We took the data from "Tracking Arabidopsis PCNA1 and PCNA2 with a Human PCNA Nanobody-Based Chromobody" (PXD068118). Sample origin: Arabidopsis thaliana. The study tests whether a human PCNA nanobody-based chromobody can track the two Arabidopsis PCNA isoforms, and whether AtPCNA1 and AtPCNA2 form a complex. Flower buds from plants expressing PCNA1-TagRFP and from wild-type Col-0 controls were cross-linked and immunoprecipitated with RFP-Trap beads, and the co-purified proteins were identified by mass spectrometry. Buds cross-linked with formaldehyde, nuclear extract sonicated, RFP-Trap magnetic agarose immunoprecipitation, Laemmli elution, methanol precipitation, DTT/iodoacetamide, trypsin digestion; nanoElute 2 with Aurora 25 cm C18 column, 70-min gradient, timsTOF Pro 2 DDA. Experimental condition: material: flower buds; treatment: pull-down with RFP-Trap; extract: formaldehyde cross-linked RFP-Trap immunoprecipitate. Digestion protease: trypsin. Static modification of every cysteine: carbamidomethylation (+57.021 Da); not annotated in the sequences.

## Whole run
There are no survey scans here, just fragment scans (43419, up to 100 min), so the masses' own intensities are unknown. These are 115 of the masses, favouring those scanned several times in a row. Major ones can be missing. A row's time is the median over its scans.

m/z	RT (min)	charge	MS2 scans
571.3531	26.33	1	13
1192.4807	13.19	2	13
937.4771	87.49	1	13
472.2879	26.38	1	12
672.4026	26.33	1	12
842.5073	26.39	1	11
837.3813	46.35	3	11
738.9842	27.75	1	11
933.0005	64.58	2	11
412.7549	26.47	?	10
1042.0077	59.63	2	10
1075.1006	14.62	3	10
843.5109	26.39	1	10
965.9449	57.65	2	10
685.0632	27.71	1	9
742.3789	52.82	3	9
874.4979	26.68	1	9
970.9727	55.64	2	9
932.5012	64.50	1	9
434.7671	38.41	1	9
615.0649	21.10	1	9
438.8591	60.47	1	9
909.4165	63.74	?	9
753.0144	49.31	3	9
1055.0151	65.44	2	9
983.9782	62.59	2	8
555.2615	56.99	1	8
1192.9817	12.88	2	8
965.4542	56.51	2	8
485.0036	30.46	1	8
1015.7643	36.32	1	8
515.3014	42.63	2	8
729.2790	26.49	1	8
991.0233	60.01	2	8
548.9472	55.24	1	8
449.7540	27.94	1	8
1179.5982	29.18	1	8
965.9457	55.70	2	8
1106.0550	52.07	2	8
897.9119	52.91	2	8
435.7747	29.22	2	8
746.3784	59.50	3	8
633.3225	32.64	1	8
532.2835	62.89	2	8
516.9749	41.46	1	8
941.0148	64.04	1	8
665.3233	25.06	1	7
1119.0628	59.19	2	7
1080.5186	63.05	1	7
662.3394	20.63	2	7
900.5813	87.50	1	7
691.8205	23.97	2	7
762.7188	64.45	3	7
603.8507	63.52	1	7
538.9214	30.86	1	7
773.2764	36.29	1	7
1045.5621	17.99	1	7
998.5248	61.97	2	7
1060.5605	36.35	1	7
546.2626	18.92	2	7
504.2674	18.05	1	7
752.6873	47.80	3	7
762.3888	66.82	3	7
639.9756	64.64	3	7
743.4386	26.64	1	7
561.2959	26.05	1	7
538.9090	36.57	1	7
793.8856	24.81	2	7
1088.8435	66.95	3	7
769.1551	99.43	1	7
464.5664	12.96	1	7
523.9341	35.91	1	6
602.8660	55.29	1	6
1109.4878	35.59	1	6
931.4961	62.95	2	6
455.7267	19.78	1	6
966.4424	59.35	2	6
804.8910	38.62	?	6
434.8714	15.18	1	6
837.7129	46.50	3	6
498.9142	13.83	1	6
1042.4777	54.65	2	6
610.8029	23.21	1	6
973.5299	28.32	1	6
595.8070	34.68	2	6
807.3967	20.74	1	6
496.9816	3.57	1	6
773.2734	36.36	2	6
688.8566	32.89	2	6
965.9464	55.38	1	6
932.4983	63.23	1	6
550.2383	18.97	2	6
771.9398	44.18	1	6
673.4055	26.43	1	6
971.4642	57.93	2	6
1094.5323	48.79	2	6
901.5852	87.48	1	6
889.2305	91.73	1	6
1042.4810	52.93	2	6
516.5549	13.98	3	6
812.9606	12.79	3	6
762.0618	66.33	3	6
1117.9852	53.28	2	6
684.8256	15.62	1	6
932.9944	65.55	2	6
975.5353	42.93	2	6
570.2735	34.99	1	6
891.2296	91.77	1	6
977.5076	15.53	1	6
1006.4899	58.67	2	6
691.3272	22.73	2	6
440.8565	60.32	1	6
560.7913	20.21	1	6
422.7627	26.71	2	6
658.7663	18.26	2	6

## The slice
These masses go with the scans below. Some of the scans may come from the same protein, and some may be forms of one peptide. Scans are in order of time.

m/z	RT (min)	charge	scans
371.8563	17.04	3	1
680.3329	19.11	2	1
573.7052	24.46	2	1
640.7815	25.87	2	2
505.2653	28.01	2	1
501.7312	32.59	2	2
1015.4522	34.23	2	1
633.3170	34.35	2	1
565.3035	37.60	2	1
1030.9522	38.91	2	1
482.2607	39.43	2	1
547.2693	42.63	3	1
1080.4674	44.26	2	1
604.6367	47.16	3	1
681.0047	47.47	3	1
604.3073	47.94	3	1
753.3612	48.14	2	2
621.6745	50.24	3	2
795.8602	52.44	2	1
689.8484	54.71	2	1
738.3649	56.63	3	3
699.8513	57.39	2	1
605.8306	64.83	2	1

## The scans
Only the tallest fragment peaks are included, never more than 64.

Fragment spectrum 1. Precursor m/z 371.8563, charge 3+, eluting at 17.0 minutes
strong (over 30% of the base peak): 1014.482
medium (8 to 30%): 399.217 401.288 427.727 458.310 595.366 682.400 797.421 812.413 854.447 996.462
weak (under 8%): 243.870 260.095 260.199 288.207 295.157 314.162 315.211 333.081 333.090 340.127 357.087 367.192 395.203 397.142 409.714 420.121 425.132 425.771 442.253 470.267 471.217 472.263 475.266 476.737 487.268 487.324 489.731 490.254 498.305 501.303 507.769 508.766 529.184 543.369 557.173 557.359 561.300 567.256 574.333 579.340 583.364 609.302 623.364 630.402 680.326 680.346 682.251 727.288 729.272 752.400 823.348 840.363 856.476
Best candidate: VCGN(deam)SHGLIR
Match probability: 99%
Peak annotations:
mz,ion
288.21,y2
340.13,int(N(deam)SH)
395.20,int(SHGL)
399.22,y7^2+
401.29,y3
420.12,int(CGN(deam)S)
427.73,y8^2+
458.31,y4
595.37,y5
682.40,y6
797.42,y7
854.45,y8
996.46,y9-18
1014.48,y9

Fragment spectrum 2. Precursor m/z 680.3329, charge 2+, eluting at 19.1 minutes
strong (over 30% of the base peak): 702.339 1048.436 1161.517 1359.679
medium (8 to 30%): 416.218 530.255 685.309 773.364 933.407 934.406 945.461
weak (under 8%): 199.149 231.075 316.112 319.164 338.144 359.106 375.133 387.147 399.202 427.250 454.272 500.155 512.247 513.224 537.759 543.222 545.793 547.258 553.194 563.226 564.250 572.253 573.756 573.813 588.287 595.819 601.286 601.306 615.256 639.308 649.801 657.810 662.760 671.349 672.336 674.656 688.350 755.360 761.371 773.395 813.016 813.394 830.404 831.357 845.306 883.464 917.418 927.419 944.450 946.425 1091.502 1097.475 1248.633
Best candidate: VVIDCATANPDGK
Match probability: 99%
Peak annotations:
mz,ion
319.16,y3
416.22,y4
427.25,b4
512.25,y5-18
513.22,y5-17
530.26,y5
572.25,y11-18^2+
601.29,y6
685.31,y7-17
702.34,y7
755.36,y8-18
773.36,y8
830.40,b8
927.42,b9-17
933.41,y9
934.41,y9 13C
944.45,b9
1048.44,y10
1161.52,y11

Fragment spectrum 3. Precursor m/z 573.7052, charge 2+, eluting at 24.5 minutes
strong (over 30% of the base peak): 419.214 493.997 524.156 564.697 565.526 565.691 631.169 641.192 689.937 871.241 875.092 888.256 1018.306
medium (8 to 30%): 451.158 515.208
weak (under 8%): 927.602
Best candidate: none found

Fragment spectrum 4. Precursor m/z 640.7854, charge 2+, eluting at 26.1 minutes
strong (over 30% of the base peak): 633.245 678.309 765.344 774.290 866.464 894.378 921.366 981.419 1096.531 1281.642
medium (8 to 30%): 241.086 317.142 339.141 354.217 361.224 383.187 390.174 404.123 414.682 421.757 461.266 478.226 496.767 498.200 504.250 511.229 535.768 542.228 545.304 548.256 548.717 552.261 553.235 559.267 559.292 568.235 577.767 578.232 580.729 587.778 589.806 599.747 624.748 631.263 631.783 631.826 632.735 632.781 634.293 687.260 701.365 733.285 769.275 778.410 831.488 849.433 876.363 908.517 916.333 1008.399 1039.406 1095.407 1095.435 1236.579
Best candidate: N(deam)ALSESEGDMVK
Match probability: 75%
Peak annotations:
mz,ion
631.78,prec-18^2+
678.31,y6
765.34,y7
876.36,y8-18
894.38,y8
981.42,y9

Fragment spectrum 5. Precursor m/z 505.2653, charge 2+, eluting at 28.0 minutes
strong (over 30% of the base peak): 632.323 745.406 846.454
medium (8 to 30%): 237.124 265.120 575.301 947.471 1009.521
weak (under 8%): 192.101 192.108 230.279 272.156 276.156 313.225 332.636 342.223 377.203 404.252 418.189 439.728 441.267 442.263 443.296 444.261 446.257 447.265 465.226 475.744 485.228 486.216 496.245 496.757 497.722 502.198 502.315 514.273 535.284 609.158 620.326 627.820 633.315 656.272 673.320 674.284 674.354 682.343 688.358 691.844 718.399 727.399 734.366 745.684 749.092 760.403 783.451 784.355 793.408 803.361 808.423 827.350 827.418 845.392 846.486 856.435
Best candidate: YTLGEGLEK
Match probability: 99%
Peak annotations:
mz,ion
237.12,a2
265.12,b2
276.16,y2
446.26,y4
496.76,prec-17^2+
575.30,y5
632.32,y6
727.40,y7-18
734.37,b7
745.41,y7
845.39,b8-18
846.45,y8
1009.52,prec

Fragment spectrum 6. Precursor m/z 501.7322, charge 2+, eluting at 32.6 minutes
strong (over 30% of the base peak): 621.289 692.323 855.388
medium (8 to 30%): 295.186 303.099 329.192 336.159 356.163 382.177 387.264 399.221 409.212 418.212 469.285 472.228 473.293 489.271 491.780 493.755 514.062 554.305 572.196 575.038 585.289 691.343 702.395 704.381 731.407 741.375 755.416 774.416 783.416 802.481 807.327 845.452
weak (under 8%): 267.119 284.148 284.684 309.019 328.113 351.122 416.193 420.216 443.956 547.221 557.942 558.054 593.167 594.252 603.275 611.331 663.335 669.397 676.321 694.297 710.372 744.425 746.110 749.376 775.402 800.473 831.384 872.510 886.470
Best candidate: FYAPDN(deam)FK
Match probability: 90%
Peak annotations:
mz,ion
328.11,int(PDN(deam))
382.18,b3
409.21,y3
594.25,b5
603.28,y5-18
621.29,y5
692.32,y6
855.39,y7

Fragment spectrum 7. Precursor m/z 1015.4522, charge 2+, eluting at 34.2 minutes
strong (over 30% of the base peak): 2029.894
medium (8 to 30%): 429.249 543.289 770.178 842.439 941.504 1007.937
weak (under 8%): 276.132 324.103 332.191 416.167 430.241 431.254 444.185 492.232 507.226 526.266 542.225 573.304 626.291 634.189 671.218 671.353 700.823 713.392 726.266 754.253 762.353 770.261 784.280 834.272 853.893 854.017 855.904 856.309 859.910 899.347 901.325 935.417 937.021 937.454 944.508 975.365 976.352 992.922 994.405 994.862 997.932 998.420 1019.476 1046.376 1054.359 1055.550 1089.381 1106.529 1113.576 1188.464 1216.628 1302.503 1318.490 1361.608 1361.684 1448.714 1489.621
Best candidate: YCDGSSFTGNVEAVNPANK
Match probability: 90%
Peak annotations:
mz,ion
324.10,b2
332.19,y3
429.25,y4
526.27,y5-17
543.29,y5
713.39,y7
842.44,y8
853.89,y17^2+
941.50,y9
975.37,b9
1055.55,y10
1089.38,b10
1188.46,b11
2029.89,prec

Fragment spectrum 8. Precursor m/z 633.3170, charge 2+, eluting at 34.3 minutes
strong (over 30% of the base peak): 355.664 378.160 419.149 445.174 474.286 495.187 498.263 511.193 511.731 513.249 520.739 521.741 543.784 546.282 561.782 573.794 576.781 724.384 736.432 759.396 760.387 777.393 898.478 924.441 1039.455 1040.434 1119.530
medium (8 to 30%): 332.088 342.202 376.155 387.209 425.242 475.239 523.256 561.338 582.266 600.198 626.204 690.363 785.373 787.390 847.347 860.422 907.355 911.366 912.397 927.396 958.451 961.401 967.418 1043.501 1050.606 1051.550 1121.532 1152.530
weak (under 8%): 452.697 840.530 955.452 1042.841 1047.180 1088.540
Best candidate: LLDM(ox)STDDLVK
Match probability: 99%
Peak annotations:
mz,ion
342.20,b3
474.29,y4
511.73,y9-17^2+
576.78,y10^2+
690.36,y6
759.40,y7-18
760.39,y7-17
777.39,y7
907.36,b8
924.44,y8
1039.46,y9
1088.54,y10-64
1119.53,b10
1152.53,y10

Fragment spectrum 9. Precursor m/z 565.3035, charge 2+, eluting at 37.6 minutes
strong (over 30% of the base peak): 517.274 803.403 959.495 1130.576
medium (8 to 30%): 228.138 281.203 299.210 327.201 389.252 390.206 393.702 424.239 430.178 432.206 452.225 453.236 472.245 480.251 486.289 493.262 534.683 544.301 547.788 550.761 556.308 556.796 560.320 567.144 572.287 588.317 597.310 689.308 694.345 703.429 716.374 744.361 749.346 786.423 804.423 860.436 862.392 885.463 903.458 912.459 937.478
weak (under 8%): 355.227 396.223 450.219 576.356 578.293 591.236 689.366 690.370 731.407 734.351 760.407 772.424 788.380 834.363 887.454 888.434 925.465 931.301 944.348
Best candidate: GLGVNTAPWSK
Match probability: 99%
Peak annotations:
mz,ion
228.14,b3
299.21,a4
327.20,b4
480.25,y9^2+
517.27,y4
556.31,prec-18^2+
556.80,prec-17^2+
588.32,y5
689.37,y6
803.40,y7
885.46,y8-17
959.50,y9

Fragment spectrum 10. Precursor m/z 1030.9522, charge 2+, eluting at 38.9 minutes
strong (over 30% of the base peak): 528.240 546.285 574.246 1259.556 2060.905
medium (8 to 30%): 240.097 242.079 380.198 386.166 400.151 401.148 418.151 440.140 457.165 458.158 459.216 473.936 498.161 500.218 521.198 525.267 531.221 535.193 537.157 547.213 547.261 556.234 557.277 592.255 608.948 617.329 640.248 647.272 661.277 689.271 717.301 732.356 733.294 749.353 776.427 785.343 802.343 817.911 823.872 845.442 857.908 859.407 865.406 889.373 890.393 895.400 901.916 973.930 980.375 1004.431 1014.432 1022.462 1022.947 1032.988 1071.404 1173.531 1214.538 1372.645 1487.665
Best candidate: DGSSAGVDLSGGYYDAGDNIK
Match probability: 99%
Peak annotations:
mz,ion
242.08,b3-18
400.15,b5-18
418.15,b5
457.17,b6-18
546.29,y5
556.23,b7-18
574.25,b7
617.33,y6
661.28,a8
689.27,b8
732.36,y7
785.34,y15-17^2+
802.34,b9
857.91,y17^2+
889.37,b10
895.40,y8
1022.46,prec-17^2+
1259.56,y12
1372.65,y13
1487.67,y14
2060.91,prec

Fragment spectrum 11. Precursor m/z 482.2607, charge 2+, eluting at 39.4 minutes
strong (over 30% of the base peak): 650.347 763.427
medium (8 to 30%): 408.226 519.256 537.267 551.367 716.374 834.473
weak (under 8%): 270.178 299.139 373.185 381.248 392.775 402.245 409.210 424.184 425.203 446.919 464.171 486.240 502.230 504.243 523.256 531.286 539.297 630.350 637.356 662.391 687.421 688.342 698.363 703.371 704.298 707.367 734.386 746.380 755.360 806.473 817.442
Best candidate: EALLEFNK
Match probability: 99%
Peak annotations:
mz,ion
408.23,y3
504.24,int(LEFN)
519.26,y4-18
537.27,y4
650.35,y5
703.37,b6
763.43,y6
817.44,y7-17
834.47,y7

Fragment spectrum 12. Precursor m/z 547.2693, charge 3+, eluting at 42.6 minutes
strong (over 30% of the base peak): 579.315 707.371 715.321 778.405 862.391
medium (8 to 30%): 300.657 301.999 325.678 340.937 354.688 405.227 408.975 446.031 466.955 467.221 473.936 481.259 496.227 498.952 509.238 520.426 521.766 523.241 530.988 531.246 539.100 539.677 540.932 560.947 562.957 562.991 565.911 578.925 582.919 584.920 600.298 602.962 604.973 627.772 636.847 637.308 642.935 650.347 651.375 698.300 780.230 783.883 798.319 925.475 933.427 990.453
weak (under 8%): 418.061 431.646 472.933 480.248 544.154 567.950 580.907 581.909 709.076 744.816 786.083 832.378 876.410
Best candidate: KLEN(deam)NDFAGAVFEGK
Match probability: 50%
Lower-ranked matches: KLENN(deam)DFAGAVFEGK - 45%
The site of the modification is ambiguous.
Peak annotations for the first candidate:
mz,ion
300.66,b5^2+
325.68,y6^2+
467.22,b8^2+
480.25,y4
531.25,b10^2+
579.32,y5
600.30,b5
650.35,y6
698.30,b6-17
707.37,y7
715.32,b6
778.41,y8
862.39,b7
925.48,y9
933.43,b8
990.45,b9

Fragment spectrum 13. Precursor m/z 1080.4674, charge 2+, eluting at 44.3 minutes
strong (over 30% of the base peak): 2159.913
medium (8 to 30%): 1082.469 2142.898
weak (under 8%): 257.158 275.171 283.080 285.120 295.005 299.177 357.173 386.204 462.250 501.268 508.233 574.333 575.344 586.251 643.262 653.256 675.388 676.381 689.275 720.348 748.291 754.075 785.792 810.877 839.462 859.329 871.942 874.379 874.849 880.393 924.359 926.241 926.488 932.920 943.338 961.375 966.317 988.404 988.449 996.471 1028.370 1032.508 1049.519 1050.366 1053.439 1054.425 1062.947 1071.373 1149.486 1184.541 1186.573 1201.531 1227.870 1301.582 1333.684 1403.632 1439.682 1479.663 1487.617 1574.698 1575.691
Best candidate: GGADLGN(deam)GDTTCDSYTLWQK
Match probability: 70%
Peak annotations:
mz,ion
257.16,y2-18
275.17,y2
574.33,y4
586.25,b7
643.26,b8
675.39,y5
859.33,b10
1301.58,y10
1574.70,y13
1575.69,y13 13C
2159.91,prec

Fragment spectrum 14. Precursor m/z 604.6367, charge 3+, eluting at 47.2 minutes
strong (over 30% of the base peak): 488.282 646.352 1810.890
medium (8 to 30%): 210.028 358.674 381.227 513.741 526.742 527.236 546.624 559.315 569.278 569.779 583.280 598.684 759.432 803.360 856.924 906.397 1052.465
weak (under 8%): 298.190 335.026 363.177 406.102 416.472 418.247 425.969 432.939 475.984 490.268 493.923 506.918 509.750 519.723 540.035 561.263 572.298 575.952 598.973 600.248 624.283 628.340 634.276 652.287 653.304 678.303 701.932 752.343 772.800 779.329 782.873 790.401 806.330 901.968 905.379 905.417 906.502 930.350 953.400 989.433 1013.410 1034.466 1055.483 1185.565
Best candidate: VFDKDQN(deam)GFISAAELR at M+1
Match probability: 85%
Peak annotations:
mz,ion
488.28,y4
490.27,b4
526.74,b9^2+
559.32,y5
583.28,b10^2+
628.34,y6-18
646.35,y6
653.30,b12-18^2+
759.43,y7
782.87,y14^2+
905.42,b8
906.50,y8
1034.47,b9-18
1052.47,b9
1810.89,prec

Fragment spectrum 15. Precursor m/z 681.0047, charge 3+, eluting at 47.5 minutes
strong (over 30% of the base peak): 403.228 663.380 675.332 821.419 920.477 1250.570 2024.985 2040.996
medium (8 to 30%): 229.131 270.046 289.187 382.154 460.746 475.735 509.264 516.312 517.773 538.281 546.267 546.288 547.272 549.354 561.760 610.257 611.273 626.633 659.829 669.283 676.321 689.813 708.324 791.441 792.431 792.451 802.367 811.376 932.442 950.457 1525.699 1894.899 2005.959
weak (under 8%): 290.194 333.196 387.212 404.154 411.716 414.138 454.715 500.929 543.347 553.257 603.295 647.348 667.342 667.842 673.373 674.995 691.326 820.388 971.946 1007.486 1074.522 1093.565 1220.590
Best candidate: EHNIDVLEGNEQFINAAK
Match probability: 99%
Peak annotations:
mz,ion
289.19,y3
403.23,y4
460.75,y8^2+
475.74,b8^2+
516.31,y5
517.77,y9^2+
546.29,y10^2+
663.38,y6
667.34,y12^2+
667.84,y12^2+ 13C
675.00,prec-18^3+
675.33,prec-17^3+
689.81,b12^2+
708.32,b6
791.44,y7
811.38,b14-17^2+
821.42,b7
920.48,y8
932.44,b8-18
950.46,b8
1007.49,b9
1074.52,y10-17
1220.59,y11
1250.57,b11
1525.70,b13
1894.90,b17
2041.00,prec

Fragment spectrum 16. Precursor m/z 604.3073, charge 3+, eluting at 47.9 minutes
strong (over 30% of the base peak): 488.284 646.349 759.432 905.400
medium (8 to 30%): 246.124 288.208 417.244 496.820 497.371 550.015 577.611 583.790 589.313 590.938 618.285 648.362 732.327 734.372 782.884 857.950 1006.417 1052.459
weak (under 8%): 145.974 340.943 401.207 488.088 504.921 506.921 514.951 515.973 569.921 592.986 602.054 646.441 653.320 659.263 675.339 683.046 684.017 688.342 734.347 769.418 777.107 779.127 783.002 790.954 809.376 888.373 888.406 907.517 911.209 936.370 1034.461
Best candidate: VFDKDQN(deam)GFISAAELR
Match probability: 45%
Lower-ranked matches: VFDKDQ(deam)NGFISAAELR - 40%
The site of the modification is ambiguous.
Peak annotations for the first candidate:
mz,ion
288.21,y2
417.24,y3
488.28,y4
618.29,b11-17^2+
646.35,y6
653.32,b12-18^2+
759.43,y7
782.88,y14^2+
888.37,b8-17
905.40,b8
1034.46,b9-18
1052.46,b9

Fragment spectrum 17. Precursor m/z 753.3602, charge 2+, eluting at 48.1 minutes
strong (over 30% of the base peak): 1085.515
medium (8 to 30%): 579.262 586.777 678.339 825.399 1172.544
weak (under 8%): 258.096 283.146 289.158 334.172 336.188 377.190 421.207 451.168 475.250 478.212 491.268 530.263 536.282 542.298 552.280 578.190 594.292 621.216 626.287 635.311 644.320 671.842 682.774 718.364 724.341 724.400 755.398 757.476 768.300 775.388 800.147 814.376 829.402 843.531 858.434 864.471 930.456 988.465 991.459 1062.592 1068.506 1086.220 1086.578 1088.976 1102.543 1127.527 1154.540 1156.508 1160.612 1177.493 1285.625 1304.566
Best candidate: GYISPYFVTDSEK
Match probability: 99%
Peak annotations:
mz,ion
334.17,b3
421.21,b4
478.21,y4
579.26,y5
586.78,y10^2+
678.34,y6
825.40,y7
988.47,y8
1085.52,y9
1154.54,y10-18
1172.54,y10
1285.63,y11

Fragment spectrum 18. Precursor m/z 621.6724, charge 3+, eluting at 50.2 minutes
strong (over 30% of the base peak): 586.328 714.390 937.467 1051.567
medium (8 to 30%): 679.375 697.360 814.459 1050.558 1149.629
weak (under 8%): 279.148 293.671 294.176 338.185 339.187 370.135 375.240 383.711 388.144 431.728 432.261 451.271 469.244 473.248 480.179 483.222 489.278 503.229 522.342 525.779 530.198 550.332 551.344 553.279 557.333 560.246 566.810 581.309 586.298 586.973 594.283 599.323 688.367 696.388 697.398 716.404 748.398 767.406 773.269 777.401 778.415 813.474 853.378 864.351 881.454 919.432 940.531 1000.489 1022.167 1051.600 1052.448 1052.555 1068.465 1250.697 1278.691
Best candidate: unidentified

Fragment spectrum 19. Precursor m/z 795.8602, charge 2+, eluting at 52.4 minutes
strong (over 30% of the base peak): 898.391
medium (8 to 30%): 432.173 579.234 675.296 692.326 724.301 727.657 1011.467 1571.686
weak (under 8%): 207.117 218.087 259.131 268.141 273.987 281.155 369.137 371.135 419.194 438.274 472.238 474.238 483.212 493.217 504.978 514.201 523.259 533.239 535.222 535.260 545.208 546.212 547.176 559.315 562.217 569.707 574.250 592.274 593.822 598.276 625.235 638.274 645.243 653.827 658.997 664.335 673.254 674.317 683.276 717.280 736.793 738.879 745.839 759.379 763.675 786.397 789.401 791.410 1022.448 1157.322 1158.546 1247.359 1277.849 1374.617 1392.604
Best candidate: TNTDFLPYN(deam)GDGFK at M+1
Match probability: 70%
Peak annotations:
mz,ion
432.17,b4
523.26,y5
562.22,b5-17
579.23,b5
638.27,y6
674.32,b6-18
675.30,b6-17
692.33,b6
898.39,y8
1011.47,y9
1158.55,y10
1374.62,y12

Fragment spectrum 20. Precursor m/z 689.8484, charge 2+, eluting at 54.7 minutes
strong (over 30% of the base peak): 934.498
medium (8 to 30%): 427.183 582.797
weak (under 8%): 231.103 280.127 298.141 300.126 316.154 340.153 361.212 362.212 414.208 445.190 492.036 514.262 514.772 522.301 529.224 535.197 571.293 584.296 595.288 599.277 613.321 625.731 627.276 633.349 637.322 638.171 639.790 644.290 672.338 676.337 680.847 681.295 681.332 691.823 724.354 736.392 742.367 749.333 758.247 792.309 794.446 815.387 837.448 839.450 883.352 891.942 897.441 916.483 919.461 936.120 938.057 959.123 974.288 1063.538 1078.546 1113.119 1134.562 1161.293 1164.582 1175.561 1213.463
Best candidate: DVTEPTVDSFLR
Match probability: 99%
Peak annotations:
mz,ion
298.14,b3-18
316.15,b3
427.18,b4-18
445.19,b4
522.30,y4
582.80,y10^2+
637.32,y5
680.85,prec-18^2+
681.33,prec-17^2+
724.35,b7-18
736.39,y6
742.37,b7
837.45,y7
916.48,y8-18
934.50,y8
1063.54,y9
1164.58,y10

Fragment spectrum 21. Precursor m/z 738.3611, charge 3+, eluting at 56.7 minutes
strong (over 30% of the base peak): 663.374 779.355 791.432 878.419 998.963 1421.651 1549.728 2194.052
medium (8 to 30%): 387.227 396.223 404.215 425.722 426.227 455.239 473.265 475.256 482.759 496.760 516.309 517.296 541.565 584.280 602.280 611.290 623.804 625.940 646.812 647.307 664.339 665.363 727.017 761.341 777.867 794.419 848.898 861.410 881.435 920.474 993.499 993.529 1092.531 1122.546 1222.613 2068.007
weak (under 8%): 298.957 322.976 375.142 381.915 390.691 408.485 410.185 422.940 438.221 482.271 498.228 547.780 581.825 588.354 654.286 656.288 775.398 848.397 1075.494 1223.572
Best candidate: LGEHNIDVLEGN(deam)EQFINAAK at M+1
Match probability: 75%
Peak annotations:
mz,ion
396.22,y7^2+
516.31,y5
602.28,y11-18^2+
611.29,y11^2+
646.81,b12^2+
647.31,b6-17
663.37,y6
664.34,b6
779.36,b7
791.43,y7
848.90,b15^2+
861.41,b8-17
920.47,y8
1075.49,y10-17
1092.53,y10
1421.65,b13
1549.73,b14

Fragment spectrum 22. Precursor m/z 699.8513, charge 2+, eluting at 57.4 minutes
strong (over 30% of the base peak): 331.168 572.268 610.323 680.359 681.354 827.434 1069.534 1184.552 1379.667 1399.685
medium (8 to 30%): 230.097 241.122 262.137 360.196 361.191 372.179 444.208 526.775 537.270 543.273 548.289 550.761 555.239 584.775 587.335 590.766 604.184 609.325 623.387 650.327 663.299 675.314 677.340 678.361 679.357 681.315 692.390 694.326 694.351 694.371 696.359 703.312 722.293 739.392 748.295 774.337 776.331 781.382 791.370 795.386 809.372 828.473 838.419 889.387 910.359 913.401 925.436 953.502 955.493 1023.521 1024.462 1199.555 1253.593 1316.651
Best candidate: TLN(deam)NQFASFIDK
Match probability: 98%
Peak annotations:
mz,ion
262.14,y2
444.21,b4
555.24,b5-17
572.27,b5
609.33,y5
680.36,y6
827.43,y7
955.49,y8
1024.46,b9
1069.53,y9
1184.55,y10

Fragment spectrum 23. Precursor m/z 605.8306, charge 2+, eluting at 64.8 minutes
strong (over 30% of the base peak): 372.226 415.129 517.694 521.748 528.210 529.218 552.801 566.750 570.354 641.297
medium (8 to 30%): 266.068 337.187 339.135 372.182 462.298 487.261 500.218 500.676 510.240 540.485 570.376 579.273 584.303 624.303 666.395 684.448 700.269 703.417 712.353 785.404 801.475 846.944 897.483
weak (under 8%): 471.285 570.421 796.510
Best candidate: (pyro)-QGDMLLVVPAGK
Match probability: 90%
Peak annotations:
mz,ion
372.23,y4
415.13,b4
471.29,y5
500.22,a5
528.21,b5
570.35,y6
641.30,b6

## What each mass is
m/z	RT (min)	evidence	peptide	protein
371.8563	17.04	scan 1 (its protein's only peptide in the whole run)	VCGN(deam)SHGLIR	RPS29A (rests on one peptide)
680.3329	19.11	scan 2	VVIDCATANPDGK	ACLA-1 (or a close relative)
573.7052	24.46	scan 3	not assigned	-
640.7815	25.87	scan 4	N(deam)ALSESEGDMVK (uncertain)	PETs, if the peptide is right
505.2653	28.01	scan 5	YTLGEGLEK	PETs
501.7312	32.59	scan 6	FYAPDN(deam)FK	RPL10
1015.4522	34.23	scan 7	YCDGSSFTGNVEAVNPANK	PAE7
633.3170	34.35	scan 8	LLDM(ox)STDDLVK	RPS15A (or a close relative)
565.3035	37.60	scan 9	GLGVNTAPWSK	At1g17220
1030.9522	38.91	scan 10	DGSSAGVDLSGGYYDAGDNIK	CEL1
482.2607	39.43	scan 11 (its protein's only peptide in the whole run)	EALLEFNK	TSM1 (rests on one peptide)
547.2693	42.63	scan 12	KLEN(deam)NDFAGAVFEGK (site uncertain)	RPL10
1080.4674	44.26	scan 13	GGADLGN(deam)GDTTCDSYTLWQK (uncertain)	TGG1, if the peptide is right
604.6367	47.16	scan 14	VFDKDQN(deam)GFISAAELR at M+1	CAM6 (or a close relative)
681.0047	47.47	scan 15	EHNIDVLEGNEQFINAAK	Trypsin (P00761) of Sus scrofa, a contaminant
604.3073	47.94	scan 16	VFDKDQN(deam)GFISAAELR (site uncertain)	CAM6 (or a close relative)
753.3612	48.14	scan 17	GYISPYFVTDSEK	CPN60B1 (or a close relative)
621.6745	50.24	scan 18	not assigned	-
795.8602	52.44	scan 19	TNTDFLPYN(deam)GDGFK at M+1 (uncertain)	PSBP1, if the peptide is right
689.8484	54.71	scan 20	DVTEPTVDSFLR	At2g20020
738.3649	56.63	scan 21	LGEHNIDVLEGN(deam)EQFINAAK at M+1 (uncertain)	Trypsin (P00761) of Sus scrofa, a contaminant, if the peptide is right
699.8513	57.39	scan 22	TLN(deam)NQFASFIDK	-
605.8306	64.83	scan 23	(pyro)-QGDMLLVVPAGK	DGR2 (or a close relative)

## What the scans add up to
- Scans 6 and 12: 2 peptides of Large ribosomal subunit protein uL10c (RPL10, Q9FY50). These scans cover residues 144-166 of its 220 residues.